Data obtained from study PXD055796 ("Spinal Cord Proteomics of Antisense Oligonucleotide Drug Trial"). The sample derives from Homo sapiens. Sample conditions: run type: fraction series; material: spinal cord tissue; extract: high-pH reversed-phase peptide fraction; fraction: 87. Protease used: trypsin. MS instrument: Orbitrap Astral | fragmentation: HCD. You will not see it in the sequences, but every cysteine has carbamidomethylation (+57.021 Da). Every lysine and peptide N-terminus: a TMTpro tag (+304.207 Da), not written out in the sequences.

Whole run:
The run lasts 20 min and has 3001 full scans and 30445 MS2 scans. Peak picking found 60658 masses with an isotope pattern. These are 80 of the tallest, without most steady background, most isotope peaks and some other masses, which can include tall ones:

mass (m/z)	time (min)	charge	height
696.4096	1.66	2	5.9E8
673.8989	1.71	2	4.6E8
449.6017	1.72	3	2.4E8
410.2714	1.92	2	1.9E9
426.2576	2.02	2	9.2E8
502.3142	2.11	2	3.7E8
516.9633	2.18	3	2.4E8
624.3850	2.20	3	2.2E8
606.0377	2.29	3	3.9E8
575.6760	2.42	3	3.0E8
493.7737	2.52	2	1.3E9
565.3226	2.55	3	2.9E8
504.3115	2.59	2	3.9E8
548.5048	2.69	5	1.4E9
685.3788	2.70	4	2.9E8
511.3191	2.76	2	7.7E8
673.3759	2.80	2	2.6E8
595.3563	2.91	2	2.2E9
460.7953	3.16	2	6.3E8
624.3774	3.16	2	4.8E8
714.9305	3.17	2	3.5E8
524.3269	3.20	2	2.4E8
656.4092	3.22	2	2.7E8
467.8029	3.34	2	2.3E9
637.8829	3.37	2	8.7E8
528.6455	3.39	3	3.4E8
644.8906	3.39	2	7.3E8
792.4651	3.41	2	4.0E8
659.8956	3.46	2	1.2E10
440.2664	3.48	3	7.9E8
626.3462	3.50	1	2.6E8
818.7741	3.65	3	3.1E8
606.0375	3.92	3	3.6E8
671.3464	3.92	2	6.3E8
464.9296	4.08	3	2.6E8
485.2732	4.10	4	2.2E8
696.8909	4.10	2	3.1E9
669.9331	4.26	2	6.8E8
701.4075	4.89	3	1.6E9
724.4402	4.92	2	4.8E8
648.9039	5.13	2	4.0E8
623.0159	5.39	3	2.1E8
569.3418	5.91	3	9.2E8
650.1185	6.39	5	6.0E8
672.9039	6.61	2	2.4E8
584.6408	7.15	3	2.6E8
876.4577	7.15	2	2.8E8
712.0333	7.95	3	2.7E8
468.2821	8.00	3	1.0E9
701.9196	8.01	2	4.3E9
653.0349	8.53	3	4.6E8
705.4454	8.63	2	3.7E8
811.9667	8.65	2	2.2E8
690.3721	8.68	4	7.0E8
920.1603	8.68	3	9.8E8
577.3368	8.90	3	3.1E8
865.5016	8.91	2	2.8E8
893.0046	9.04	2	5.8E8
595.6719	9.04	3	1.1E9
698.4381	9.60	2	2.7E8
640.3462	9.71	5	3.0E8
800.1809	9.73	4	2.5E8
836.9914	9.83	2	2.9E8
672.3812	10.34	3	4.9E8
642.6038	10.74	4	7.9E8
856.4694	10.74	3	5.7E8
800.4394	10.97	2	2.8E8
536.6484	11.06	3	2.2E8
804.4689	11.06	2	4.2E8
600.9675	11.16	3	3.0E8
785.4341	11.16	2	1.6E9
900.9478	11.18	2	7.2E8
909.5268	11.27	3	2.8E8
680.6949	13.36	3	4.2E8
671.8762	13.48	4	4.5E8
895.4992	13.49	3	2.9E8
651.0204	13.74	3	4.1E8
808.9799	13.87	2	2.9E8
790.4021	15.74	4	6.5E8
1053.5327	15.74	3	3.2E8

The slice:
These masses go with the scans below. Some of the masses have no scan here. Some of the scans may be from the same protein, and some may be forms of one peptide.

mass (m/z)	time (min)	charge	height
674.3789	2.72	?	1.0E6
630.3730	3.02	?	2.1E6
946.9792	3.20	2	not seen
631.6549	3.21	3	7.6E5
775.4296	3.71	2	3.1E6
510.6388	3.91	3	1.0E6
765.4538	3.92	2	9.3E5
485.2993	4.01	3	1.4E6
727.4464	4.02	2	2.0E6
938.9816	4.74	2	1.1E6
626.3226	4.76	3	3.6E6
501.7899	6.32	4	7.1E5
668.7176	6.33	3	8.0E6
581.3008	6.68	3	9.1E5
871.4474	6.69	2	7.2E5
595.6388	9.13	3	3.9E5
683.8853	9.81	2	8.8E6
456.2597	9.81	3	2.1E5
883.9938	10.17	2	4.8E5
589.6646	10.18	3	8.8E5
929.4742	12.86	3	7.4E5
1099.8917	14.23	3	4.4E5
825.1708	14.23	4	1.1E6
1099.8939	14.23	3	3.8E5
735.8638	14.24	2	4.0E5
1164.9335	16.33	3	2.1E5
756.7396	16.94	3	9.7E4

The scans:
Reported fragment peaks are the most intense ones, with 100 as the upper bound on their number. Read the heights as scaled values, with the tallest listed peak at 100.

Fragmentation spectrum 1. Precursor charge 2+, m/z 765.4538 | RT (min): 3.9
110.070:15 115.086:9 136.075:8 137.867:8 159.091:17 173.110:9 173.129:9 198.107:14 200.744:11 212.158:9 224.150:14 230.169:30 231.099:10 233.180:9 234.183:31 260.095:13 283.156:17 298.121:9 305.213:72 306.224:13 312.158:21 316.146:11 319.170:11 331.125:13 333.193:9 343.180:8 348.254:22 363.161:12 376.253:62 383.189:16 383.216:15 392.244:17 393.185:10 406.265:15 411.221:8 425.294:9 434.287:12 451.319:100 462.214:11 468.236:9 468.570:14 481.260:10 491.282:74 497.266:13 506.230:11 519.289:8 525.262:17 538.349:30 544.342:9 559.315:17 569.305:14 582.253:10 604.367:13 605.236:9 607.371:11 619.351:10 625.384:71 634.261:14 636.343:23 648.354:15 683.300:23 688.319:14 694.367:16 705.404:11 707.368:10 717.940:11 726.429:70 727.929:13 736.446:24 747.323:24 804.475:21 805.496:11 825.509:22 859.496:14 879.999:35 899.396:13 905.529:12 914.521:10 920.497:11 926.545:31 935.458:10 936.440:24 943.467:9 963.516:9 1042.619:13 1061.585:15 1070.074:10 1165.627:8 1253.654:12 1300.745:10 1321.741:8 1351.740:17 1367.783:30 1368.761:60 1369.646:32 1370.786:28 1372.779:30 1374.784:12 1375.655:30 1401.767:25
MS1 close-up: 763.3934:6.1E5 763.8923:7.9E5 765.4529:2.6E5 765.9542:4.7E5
First choice: ADITVTSSK 99%
Protein: Microtubule-actin cross-linking factor 1, isoforms 1/2/3/4/5 (MACF1, Q9UPN3)
Annotated peaks: y1 = 451.319, y2 = 538.349, y3 = 625.384, y4 = 726.429, y5 = 825.509, y6 = 926.545, b1 = 376.253, b2 = 491.282, b3 = 604.367, b4 = 705.404, b5 = 804.475, b6 = 905.529, y1-NH3 = 434.287, y3-H2O = 607.371, b8-H2O = 1061.585, a1 = 348.254, intact tag = 305.213

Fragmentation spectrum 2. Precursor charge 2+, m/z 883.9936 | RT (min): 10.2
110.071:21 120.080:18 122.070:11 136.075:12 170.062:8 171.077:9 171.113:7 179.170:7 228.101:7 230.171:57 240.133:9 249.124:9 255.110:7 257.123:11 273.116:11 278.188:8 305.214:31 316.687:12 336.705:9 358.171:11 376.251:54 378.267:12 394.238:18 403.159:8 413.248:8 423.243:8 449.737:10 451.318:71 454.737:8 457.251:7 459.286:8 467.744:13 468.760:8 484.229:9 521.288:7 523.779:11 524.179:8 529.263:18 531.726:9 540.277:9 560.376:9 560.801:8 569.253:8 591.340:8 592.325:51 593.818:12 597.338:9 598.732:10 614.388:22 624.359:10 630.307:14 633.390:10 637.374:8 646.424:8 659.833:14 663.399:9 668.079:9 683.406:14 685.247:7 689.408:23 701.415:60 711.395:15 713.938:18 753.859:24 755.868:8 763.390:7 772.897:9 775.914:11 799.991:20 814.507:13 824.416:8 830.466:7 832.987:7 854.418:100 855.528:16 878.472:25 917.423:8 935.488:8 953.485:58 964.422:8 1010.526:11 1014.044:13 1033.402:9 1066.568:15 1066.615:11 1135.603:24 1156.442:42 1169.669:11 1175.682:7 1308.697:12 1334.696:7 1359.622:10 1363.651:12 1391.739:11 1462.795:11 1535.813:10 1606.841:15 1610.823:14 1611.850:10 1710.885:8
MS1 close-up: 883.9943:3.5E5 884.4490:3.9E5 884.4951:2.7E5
First choice: ATDFDVLSYK 99%
Protein: Phosphatidylinositol-3-phosphatase SAC1 (SACM1L, Q9NTJ5)
Annotated peaks: y1 = 451.318, y2 = 614.388, y3 = 701.415, y4 = 814.507, y7 = 1175.682, y9 = 1391.739, b1 = 376.251, b3 = 592.325, b5 = 854.418, b6 = 953.485, b7 = 1066.568, y3-H2O = 683.406, b2-H2O = 459.286, b6-H2O = 935.488, b8-H2O = 1135.603, immonium F = 120.080, immonium Y = 136.075, intact tag = 305.214

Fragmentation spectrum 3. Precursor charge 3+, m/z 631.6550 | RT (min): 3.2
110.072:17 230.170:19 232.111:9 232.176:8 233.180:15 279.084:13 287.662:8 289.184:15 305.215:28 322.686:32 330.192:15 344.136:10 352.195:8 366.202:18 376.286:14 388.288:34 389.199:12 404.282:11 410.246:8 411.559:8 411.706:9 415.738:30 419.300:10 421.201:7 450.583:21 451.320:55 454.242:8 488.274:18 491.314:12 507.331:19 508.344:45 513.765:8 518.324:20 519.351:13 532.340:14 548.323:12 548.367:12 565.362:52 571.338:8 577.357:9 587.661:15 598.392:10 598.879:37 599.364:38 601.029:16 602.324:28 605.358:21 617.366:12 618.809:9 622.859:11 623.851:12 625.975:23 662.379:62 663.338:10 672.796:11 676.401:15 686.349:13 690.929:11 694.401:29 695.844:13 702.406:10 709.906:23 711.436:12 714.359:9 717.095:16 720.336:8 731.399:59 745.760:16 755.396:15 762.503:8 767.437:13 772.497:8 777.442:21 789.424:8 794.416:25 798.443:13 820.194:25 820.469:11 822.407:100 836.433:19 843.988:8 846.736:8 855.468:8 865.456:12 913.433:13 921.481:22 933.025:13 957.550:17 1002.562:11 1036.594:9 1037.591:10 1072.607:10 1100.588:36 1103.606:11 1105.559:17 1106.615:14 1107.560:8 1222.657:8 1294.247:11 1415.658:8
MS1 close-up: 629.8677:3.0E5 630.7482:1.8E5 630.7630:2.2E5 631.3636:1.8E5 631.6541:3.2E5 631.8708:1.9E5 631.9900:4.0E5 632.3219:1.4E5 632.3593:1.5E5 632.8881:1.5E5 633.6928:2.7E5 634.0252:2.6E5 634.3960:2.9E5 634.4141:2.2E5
First choice: VNSGCVMM(ox)ENK 60% or VNSGCVM(ox)MENK 40%
Positional isomers that this scan does not fully resolve.
Protein: Microtubule-actin cross-linking factor 1, isoforms 1/2/3/4/5 (MACF1, Q9UPN3)
Annotated peaks (top candidate): y1 = 451.320, y2 = 565.362, y3 = 694.401, b1 = 404.282, b2 = 518.324, b3 = 605.358, b4 = 662.379, b5 = 822.407, b6 = 921.481, y3-H2O = 676.401, y4-CH4SO = 777.442, a1 = 376.286, a3 = 577.357, a5 = 794.416, parent-NH3³⁺ = 625.975, intact tag = 305.215

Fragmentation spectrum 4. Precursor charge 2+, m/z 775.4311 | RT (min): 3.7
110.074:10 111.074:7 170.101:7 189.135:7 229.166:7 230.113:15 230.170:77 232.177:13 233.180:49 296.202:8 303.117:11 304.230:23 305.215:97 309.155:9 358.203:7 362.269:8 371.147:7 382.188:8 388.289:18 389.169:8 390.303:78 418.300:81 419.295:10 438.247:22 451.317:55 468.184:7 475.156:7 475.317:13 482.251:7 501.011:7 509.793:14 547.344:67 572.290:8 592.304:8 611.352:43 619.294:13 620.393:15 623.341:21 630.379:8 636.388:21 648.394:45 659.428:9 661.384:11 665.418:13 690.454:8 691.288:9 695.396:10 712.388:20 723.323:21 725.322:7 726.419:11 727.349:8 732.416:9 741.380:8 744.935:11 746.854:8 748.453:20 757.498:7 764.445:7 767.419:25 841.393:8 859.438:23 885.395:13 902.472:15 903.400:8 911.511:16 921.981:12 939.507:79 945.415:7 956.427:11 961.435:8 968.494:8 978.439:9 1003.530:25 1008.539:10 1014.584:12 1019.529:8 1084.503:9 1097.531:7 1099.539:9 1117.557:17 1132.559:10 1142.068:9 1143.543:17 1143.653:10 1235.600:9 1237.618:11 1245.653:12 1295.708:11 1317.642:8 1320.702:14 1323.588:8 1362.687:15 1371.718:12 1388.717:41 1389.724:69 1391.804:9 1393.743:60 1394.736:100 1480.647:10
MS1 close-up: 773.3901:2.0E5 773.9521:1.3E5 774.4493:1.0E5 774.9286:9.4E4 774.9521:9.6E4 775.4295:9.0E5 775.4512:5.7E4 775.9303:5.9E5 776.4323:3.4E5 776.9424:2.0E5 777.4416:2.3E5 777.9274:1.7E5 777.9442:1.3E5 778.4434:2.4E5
First choice: LETQYCK 95%
Protein: Microtubule-actin cross-linking factor 1, isoforms 1/2/3/4/5 (MACF1, Q9UPN3)
Annotated peaks: y1 = 451.317, y2 = 611.352, y4 = 902.472, y5 = 1003.530, y6 = 1132.559, b1 = 418.300, b2 = 547.344, b3 = 648.394, b5 = 939.507, b6 = 1099.539, b3-H2O = 630.379, a1 = 390.303, a3 = 620.393, a5 = 911.511, intact tag = 305.215

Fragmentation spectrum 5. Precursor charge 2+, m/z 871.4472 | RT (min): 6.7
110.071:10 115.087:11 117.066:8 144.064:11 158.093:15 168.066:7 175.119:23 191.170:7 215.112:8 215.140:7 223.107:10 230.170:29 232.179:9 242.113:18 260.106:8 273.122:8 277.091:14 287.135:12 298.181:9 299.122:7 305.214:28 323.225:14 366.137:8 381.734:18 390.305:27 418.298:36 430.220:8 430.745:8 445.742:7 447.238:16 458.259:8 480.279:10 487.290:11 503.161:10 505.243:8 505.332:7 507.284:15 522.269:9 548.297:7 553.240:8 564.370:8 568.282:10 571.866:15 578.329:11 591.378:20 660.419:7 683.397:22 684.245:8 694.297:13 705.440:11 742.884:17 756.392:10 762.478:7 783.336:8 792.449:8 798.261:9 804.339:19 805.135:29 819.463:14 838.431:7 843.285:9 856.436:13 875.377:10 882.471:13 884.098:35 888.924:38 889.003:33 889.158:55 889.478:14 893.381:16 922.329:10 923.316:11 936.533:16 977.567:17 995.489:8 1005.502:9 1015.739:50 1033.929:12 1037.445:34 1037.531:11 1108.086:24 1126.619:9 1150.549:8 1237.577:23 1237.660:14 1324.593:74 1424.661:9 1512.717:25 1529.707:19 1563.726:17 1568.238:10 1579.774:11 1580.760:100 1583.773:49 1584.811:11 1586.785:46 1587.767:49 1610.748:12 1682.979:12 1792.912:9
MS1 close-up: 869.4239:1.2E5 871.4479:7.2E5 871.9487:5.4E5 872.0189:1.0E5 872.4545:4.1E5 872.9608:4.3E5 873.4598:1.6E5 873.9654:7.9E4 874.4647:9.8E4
First choice: ISSLGSQAMQMER 99%
Protein: Breakpoint cluster region protein (BCR, P11274)
Annotated peaks: y1 = 175.119, y5 = 694.297, y7 = 893.381, y9 = 1037.445, y10 = 1150.549, y11 = 1237.577, y12 = 1324.593, b1 = 418.298, b2 = 505.332, b4 = 705.440, b5 = 762.478, b7 = 977.567, y1-NH3 = 158.093, y2-NH3 = 287.135, y7-H2O = 875.377, a1 = 390.305, a3 = 564.370, intact tag = 305.214

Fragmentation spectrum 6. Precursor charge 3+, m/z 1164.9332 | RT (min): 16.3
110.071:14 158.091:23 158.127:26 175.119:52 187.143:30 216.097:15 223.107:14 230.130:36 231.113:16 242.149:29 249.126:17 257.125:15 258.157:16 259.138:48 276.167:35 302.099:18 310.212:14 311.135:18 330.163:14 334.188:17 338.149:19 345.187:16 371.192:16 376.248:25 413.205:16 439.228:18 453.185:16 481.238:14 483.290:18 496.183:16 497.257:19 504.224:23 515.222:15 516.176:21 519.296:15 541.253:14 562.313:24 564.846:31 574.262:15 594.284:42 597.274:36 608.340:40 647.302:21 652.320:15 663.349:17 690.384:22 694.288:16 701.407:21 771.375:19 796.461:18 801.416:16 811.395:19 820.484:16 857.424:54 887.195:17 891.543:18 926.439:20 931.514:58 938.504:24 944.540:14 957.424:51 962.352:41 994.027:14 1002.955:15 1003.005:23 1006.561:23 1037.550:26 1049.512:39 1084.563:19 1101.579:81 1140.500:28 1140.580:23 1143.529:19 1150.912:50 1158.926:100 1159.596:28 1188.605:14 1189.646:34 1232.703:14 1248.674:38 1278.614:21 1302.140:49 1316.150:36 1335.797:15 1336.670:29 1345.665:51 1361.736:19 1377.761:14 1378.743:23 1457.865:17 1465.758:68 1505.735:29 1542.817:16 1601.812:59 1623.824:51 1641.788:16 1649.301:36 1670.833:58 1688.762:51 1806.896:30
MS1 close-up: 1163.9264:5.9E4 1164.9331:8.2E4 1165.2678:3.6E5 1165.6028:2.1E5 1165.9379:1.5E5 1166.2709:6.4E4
First choice: EQQLQSTLQQAQGFHSEIEDFLLELTR 90%
Protein: Microtubule-actin cross-linking factor 1, isoforms 1/2/3/4/5 (MACF1, Q9UPN3)
Annotated peaks: y1 = 175.119, y2 = 276.167, y7 = 891.543, y8 = 1006.561, y10 = 1248.674, y13 = 1601.812, y13²⁺ = 801.416, y17²⁺ = 1003.005, y23²⁺ = 1345.665, b2 = 562.313, b3 = 690.384, b5 = 931.514, b8 = 1232.703, y1-NH3 = 158.091, y2-H2O = 258.157, y2-NH3 = 259.138, y23-H2O²⁺ = 1336.670, b7-H2O = 1101.579, b11-NH3 = 1542.817, parent-H2O³⁺ = 1158.926, int AQG = 257.125, int SEI = 330.163, immonium H = 110.071

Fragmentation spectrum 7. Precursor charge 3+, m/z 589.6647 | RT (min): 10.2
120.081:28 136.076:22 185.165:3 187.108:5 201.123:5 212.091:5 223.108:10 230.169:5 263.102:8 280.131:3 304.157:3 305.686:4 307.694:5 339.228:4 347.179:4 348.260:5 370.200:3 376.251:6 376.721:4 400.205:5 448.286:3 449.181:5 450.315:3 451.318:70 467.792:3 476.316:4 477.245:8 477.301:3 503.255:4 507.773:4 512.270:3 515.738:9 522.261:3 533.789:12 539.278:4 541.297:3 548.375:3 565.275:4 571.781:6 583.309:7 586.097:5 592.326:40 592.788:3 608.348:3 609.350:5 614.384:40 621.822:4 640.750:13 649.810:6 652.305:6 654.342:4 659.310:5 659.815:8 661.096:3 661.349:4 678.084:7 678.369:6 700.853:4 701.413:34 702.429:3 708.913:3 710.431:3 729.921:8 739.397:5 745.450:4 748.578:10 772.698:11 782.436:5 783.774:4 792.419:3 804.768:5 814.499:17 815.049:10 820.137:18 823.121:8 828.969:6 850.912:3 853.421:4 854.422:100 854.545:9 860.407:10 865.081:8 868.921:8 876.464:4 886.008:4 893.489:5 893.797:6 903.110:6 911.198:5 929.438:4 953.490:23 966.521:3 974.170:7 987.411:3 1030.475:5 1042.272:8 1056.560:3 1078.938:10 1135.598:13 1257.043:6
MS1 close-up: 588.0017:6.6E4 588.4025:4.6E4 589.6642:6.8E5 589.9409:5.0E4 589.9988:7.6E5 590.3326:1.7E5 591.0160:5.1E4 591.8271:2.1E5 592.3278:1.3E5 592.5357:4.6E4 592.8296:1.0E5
Same neutral mass as scan 2, at another charge and at about the same time. Recurring here: scan 2's b1, b3, b5, b6, y1, y2, y3 and y4.
First choice: ATDFDVLSYK 99%
Protein: Phosphatidylinositol-3-phosphatase SAC1 (SACM1L, Q9NTJ5)
Annotated peaks: y1 = 451.318, y2 = 614.384, y2²⁺ = 307.694, y3 = 701.413, y4 = 814.499, b1 = 376.251, b2 = 477.301, b3 = 592.326, b4 = 739.397, b5 = 854.422, b6 = 953.490, y5-H2O²⁺ = 448.286, b8-H2O = 1135.598, a1 = 348.260, int LS = 201.123, int DF = 263.102, immonium F = 120.081, immonium Y = 136.076

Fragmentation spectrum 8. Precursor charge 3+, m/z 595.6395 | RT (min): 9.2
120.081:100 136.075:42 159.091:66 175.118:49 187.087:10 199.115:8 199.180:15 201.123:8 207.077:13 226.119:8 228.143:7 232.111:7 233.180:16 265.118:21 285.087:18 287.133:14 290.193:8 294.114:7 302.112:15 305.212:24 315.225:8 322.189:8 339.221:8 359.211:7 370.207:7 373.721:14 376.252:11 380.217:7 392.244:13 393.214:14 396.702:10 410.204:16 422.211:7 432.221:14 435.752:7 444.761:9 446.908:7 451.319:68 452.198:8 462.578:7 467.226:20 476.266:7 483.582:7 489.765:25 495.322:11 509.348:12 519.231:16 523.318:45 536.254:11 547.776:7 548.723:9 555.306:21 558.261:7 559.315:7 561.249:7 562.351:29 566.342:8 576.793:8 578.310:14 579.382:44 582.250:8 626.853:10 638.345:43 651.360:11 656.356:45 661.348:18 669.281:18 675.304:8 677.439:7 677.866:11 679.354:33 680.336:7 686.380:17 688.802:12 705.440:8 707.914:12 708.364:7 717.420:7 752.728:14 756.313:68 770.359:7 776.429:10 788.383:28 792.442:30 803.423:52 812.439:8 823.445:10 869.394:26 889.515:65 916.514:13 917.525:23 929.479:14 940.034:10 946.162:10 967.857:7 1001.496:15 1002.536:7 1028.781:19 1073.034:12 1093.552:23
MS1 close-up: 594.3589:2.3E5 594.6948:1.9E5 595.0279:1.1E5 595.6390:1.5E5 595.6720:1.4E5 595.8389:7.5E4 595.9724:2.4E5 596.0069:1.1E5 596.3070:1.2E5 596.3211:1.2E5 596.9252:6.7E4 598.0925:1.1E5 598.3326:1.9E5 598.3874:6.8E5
First choice: SYTFLISSDYER 99%
Protein: Breakpoint cluster region protein (BCR, P11274)
Annotated peaks: y1 = 175.118, y3 = 467.226, y4 = 582.250, y5 = 669.281, y6 = 756.313, y7 = 869.394, b1 = 392.244, b2 = 555.306, b3 = 656.356, b4 = 803.423, b5 = 916.514, y2-NH3 = 287.133, b3-H2O = 638.345, immonium F = 120.081, immonium Y = 136.075, intact tag = 305.212

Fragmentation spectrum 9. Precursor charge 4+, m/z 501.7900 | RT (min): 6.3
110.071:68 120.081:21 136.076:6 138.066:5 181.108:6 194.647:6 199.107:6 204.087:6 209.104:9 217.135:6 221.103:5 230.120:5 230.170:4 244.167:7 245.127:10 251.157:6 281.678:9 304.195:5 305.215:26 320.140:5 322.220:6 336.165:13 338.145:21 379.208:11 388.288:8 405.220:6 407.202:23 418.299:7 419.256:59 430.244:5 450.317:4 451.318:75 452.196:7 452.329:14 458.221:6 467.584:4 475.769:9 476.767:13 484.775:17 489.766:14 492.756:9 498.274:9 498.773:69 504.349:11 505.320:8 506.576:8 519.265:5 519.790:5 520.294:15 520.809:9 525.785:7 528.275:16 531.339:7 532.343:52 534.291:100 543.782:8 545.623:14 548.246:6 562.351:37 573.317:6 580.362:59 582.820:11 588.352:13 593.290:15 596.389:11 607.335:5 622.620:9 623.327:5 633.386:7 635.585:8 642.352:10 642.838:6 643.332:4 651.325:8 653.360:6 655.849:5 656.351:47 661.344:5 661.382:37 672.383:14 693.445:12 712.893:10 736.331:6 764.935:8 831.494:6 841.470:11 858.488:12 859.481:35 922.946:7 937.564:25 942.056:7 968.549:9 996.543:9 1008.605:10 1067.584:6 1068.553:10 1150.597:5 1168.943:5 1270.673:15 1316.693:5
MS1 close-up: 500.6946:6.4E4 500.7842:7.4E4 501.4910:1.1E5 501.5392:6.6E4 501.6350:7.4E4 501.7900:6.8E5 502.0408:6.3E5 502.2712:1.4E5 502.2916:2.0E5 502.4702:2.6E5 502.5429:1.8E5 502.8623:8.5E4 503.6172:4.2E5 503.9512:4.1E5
First choice: NIEPTHAPFIEK 99%
Protein: Microtubule-actin cross-linking factor 1, isoforms 1/2/3/4/5 (MACF1, Q9UPN3)
Annotated peaks: y1 = 451.318, y2 = 580.362, y3 = 693.445, y5 = 937.564, y6 = 1008.605, y9²⁺ = 672.383, b1 = 419.256, b2 = 532.343, b3 = 661.382, b5 = 859.481, b6 = 996.543, b6²⁺ = 498.773, b7 = 1067.584, b7²⁺ = 534.291, b8²⁺ = 582.820, b9²⁺ = 656.351, b10²⁺ = 712.893, y2-H2O = 562.351, y2-H2O²⁺ = 281.678, b5-H2O = 841.470, b6-H2O²⁺ = 489.766, b7-NH3²⁺ = 525.785, a2 = 504.349, a3 = 633.386, a6 = 968.549, int HA-CO = 181.108, int PT = 199.107, int HA = 209.104, int PF-CO = 217.135, int PF = 245.127, int PTH = 336.165, int PTHA = 407.202, int PTHAPF = 651.325, immonium H = 110.071, immonium F = 120.081, intact tag = 305.215

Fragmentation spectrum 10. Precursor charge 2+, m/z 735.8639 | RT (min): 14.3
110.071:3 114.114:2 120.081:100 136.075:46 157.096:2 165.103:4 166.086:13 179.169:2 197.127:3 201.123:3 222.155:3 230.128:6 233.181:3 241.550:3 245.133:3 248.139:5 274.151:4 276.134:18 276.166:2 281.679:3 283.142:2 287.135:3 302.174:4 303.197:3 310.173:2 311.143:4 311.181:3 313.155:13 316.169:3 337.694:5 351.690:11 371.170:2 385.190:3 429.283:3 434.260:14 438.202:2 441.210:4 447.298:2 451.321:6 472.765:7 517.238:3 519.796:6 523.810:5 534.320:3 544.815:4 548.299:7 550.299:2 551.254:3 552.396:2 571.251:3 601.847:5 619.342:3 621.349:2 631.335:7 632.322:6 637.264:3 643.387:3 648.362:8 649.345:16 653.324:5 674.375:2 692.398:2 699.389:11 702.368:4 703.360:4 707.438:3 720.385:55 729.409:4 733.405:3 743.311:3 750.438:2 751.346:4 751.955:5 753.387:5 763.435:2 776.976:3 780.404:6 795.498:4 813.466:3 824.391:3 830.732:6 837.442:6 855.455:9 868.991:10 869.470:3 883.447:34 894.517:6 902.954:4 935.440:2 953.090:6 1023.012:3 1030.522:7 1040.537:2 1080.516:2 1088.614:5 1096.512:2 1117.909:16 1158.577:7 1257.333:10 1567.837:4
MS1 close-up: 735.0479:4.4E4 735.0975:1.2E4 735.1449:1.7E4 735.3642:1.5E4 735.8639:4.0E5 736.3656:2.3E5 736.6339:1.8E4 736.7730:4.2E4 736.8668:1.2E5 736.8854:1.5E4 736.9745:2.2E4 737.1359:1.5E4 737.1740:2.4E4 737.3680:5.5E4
First choice: ENTAYFQFF 99%
Protein: Microtubule-actin cross-linking factor 1, isoforms 1/2/3/4/5 (MACF1, Q9UPN3)
Annotated peaks: y1 = 166.086, y2 = 313.155, y3 = 441.210, y5 = 751.346, b1 = 434.260, b2 = 548.299, b3 = 649.345, b4 = 720.385, b5 = 883.447, b6 = 1030.522, b7 = 1158.577, y4-NH3 = 571.251, b3-H2O = 631.335, b3-NH3 = 632.322, b4-H2O = 702.368, b4-NH3 = 703.360, a3 = 621.349, a5 = 855.455, int FQ-CO = 248.139, int FQ = 276.134, int NTA = 287.135, immonium F = 120.081, immonium Y = 136.075

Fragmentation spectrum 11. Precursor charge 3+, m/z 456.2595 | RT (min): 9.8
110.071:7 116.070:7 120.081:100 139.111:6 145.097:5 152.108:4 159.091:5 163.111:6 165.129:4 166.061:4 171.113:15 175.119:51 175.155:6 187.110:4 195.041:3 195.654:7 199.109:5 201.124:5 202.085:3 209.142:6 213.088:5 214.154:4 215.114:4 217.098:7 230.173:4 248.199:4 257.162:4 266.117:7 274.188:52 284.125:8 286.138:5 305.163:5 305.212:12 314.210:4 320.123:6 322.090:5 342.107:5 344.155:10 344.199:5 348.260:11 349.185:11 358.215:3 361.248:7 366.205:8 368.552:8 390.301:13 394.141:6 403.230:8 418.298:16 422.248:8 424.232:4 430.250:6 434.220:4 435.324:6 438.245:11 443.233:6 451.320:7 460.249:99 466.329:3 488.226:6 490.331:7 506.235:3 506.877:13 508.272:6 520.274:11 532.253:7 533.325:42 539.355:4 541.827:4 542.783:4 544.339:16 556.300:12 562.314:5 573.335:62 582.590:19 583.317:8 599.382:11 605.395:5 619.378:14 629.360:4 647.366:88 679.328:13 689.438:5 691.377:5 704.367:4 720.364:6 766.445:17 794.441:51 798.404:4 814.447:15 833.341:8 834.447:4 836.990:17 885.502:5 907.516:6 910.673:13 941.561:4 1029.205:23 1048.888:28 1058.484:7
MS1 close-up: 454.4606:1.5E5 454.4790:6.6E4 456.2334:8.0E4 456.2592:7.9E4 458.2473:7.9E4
First choice: LDNFLGEVR 99%
Protein: Microtubule-actin cross-linking factor 1, isoforms 1/2/3/4/5 (MACF1, Q9UPN3)
Annotated peaks: y1 = 175.119, y2 = 274.188, y3 = 403.230, y4 = 460.249, y5 = 573.335, y7 = 834.447, b1 = 418.298, b2 = 533.325, b3 = 647.366, b4 = 794.441, b5 = 907.516, y2-NH3 = 257.162, b3-H2O = 629.360, a1 = 390.301, a3 = 619.378, a4 = 766.445, int LG = 171.113, int GEV = 286.138, immonium F = 120.081, intact tag = 305.212

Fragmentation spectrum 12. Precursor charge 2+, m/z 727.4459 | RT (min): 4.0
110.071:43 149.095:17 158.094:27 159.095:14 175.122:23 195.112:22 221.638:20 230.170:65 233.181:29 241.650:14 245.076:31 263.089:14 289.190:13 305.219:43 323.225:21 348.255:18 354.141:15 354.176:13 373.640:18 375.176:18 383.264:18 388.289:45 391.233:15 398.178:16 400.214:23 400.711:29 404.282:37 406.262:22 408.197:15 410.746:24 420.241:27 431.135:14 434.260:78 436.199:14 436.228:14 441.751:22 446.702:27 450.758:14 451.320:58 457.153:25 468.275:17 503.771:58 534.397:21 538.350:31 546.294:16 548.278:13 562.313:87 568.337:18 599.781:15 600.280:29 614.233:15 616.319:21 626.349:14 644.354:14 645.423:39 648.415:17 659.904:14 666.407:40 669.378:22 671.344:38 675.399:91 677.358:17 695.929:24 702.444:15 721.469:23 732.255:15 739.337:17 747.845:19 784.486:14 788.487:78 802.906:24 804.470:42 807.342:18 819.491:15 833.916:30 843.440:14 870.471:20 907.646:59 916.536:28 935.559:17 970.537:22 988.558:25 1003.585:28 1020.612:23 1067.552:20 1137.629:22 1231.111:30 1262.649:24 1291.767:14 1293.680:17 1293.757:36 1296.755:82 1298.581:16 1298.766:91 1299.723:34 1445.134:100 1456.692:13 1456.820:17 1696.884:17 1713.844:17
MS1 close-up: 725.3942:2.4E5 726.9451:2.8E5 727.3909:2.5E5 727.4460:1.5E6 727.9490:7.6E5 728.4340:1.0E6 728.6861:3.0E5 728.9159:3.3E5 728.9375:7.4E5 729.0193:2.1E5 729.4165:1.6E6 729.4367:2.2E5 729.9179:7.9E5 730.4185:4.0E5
First choice: EQLIQSK 95%
Protein: Microtubule-actin cross-linking factor 1, isoforms 1/2/3/4/5 (MACF1, Q9UPN3)
Annotated peaks: y1 = 451.320, y2 = 538.350, y3 = 666.407, b1 = 434.260, b2 = 562.313, b3 = 675.399, b4 = 788.487, b5 = 916.536, b6 = 1003.585, a1 = 406.262

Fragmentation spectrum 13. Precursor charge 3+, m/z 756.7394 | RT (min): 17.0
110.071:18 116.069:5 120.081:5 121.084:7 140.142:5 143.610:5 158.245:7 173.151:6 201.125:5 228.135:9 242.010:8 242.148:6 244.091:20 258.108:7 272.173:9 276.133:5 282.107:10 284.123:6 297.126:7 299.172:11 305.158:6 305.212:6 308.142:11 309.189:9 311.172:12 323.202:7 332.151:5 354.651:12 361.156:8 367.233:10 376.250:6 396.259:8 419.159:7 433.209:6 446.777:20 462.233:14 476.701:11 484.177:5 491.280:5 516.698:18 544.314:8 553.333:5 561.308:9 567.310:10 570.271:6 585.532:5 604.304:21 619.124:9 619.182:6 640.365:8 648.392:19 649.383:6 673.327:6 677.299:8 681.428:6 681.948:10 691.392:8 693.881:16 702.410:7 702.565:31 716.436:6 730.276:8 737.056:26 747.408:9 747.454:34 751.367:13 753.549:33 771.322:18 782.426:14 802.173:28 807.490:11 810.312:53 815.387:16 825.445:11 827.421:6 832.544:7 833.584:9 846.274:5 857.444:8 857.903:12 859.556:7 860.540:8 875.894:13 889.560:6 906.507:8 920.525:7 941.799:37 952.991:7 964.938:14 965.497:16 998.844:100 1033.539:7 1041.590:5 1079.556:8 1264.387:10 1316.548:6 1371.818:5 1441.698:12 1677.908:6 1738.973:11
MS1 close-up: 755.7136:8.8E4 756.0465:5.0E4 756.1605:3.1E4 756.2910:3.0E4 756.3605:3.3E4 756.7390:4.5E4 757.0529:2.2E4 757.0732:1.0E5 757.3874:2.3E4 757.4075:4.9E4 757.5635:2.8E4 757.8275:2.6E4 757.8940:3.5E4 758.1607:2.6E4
First choice: LTEVLEEANTLFNEVSR 90%
Protein: Non-structural maintenance of chromosomes element 4 homolog A (NSMCE4A, Q9NXX6)
Annotated peaks: y5 = 604.304, y6 = 751.367, y8 = 965.497, y9 = 1079.556, b3 = 648.392, b4 = 747.454, b5 = 860.540, a5 = 832.544, immonium F = 120.081, intact tag = 305.212

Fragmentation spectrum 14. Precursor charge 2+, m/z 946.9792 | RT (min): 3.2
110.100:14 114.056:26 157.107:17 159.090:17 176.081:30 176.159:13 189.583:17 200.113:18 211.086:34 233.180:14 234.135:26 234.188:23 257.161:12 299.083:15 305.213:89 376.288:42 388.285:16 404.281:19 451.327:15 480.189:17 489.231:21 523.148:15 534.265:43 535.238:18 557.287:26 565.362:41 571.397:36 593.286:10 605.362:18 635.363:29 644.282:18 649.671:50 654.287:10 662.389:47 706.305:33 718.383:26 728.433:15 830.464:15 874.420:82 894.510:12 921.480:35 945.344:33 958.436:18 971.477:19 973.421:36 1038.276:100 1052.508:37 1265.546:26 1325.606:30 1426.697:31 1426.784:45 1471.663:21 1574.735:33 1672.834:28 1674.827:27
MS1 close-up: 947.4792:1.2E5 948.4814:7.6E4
First choice: VNSGCVMM(ox)ENK 85% or VNSGCVM(ox)MENK 10%
Positional isomers that this scan does not fully resolve.
Protein: Microtubule-actin cross-linking factor 1, isoforms 1/2/3/4/5 (MACF1, Q9UPN3)
Annotated peaks (top candidate): y1 = 451.327, y2 = 565.362, b1 = 404.281, b3 = 605.362, b4 = 662.389, b6 = 921.480, b7 = 1052.508, y10-H2O = 1471.663, a1 = 376.288, intact tag = 305.213

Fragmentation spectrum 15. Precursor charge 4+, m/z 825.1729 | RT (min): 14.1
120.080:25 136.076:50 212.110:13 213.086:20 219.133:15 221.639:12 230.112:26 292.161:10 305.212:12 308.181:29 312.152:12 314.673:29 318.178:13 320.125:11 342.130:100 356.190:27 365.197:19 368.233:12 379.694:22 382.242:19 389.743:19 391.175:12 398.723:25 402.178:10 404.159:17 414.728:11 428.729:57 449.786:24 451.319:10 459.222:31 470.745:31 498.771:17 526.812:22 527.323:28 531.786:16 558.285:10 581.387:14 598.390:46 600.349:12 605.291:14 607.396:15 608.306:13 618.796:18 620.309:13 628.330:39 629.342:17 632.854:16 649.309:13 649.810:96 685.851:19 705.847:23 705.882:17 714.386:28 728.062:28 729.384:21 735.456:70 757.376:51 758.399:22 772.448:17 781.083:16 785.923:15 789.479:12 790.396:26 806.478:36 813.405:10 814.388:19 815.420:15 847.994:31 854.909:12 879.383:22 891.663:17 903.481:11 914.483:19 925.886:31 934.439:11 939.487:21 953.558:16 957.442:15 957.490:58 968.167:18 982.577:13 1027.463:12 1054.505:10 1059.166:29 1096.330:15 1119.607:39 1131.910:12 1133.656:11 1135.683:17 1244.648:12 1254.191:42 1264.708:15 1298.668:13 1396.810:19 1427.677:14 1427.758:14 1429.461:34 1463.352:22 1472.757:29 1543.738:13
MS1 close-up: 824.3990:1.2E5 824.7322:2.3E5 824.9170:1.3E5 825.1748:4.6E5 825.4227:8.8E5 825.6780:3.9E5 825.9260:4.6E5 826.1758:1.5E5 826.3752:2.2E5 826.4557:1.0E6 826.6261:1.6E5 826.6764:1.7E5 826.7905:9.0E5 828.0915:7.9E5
First choice: HGEEVTPEDVLSAAMYPDVFAHFK 99%
Protein: Pyruvate carboxylase, mitochondrial (PC, P11498)
Annotated peaks: y1 = 451.319, y2 = 598.390, y3 = 735.456, y3²⁺ = 368.233, y4 = 806.478, y5 = 953.558, y6²⁺ = 526.812, y8 = 1264.708, y8²⁺ = 632.854, y9 = 1427.758, y9²⁺ = 714.386, y11²⁺ = 815.420, b1²⁺ = 221.639, b3 = 628.330, b3²⁺ = 314.673, b4 = 757.376, b5²⁺ = 428.729, b6 = 957.490, b9²⁺ = 649.810, y9-NH3²⁺ = 705.882, b6-H2O = 939.487, b12-H2O²⁺ = 790.396, a3 = 600.349, a4 = 729.384, int SAA = 230.112, int PDV = 312.152, int VFA = 318.178, int PED = 342.130, int PDVF = 459.222, immonium F = 120.080, immonium Y = 136.076, intact tag = 305.212

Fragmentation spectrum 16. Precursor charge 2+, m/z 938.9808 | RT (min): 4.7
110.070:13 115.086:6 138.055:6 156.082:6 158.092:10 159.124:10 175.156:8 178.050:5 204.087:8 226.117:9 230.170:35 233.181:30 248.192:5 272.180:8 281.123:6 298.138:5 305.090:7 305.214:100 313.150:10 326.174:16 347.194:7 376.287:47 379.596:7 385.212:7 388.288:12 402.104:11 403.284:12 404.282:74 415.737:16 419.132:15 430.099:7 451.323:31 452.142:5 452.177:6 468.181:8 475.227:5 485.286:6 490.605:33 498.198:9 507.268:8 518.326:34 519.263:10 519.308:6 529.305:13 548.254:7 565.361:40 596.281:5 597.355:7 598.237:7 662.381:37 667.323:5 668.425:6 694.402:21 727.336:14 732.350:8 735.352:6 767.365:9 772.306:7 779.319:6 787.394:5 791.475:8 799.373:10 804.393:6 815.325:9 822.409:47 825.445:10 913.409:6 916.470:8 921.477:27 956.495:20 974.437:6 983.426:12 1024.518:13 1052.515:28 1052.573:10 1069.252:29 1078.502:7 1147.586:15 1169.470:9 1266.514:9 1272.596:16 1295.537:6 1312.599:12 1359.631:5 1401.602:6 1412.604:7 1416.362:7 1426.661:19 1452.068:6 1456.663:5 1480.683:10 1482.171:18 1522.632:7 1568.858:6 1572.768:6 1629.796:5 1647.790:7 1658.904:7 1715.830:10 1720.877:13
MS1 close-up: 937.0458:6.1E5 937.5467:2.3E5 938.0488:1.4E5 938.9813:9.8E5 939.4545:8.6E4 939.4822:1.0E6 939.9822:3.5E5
Compared with scan 14, the neutral mass is about 16.00 Da lighter. The peaks in common include scan 14's b1, b4, b6, b7, y1 and y2.
First choice: VNSGCVMMENK 99%
Protein: Microtubule-actin cross-linking factor 1, isoforms 1/2/3/4/5 (MACF1, Q9UPN3)
Annotated peaks: y1 = 451.323, y2 = 565.361, y3 = 694.402, y4 = 825.445, y5 = 956.495, y8 = 1272.596, y9 = 1359.631, b1 = 404.282, b2 = 518.326, b4 = 662.381, b5 = 822.409, b6 = 921.477, b7 = 1052.515, b9 = 1312.599, b10 = 1426.661, y10-NH3 = 1456.663, b5-H2O = 804.393, a1 = 376.287, a7 = 1024.518, int SGC = 305.090, int NSGC = 419.132, intact tag = 305.214

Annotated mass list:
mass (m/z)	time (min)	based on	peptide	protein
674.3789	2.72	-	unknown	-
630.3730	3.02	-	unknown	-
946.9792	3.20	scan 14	VNSGCVMM(ox)ENK (site uncertain)	MACF1
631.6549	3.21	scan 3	VNSGCVMM(ox)ENK (site uncertain)	MACF1
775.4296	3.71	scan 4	LETQYCK	MACF1
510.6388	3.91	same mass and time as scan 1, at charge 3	ADITVTSSK	MACF1
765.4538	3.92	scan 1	ADITVTSSK	MACF1
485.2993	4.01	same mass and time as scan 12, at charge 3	EQLIQSK	MACF1
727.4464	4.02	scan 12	EQLIQSK	MACF1
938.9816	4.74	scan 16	VNSGCVMMENK	MACF1
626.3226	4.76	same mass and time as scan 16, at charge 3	VNSGCVMMENK	MACF1
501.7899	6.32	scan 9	NIEPTHAPFIEK	MACF1
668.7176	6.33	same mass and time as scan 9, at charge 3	NIEPTHAPFIEK	MACF1
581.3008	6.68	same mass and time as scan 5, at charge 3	ISSLGSQAMQMER	BCR
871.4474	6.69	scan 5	ISSLGSQAMQMER	BCR
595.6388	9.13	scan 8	SYTFLISSDYER	BCR
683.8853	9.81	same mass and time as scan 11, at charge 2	LDNFLGEVR	MACF1
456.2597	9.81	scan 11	LDNFLGEVR	MACF1
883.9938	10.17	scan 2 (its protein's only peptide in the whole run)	ATDFDVLSYK	SACM1L (rests on one peptide)
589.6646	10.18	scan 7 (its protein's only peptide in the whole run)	ATDFDVLSYK	SACM1L (rests on one peptide)
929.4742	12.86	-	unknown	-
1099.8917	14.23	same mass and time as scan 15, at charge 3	HGEEVTPEDVLSAAMYPDVFAHFK	PC
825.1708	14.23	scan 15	HGEEVTPEDVLSAAMYPDVFAHFK	PC
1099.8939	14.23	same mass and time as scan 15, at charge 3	HGEEVTPEDVLSAAMYPDVFAHFK	PC
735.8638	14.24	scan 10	ENTAYFQFF	MACF1
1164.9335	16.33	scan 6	EQQLQSTLQQAQGFHSEIEDFLLELTR	MACF1
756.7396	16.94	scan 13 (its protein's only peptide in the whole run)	LTEVLEEANTLFNEVSR	NSMCE4A (rests on one peptide)

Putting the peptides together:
- Scans 1, 3, 4, 6, 9, 10, 11, 12, 14 and 16: 8 peptides of Microtubule-actin cross-linking factor 1, isoforms 1/2/3/4/5 (MACF1, Q9UPN3). These scans cover residues 661-667, 784-792, 836-842, 5112-5122, 5544-5552, 6324-6350, 6631-6639 and 6948-6959 of its 7388 residues.
- Scans 5 and 8: 2 peptides of Breakpoint cluster region protein (BCR, P11274). These scans cover residues 200-212 and 843-854 of its 1271 residues.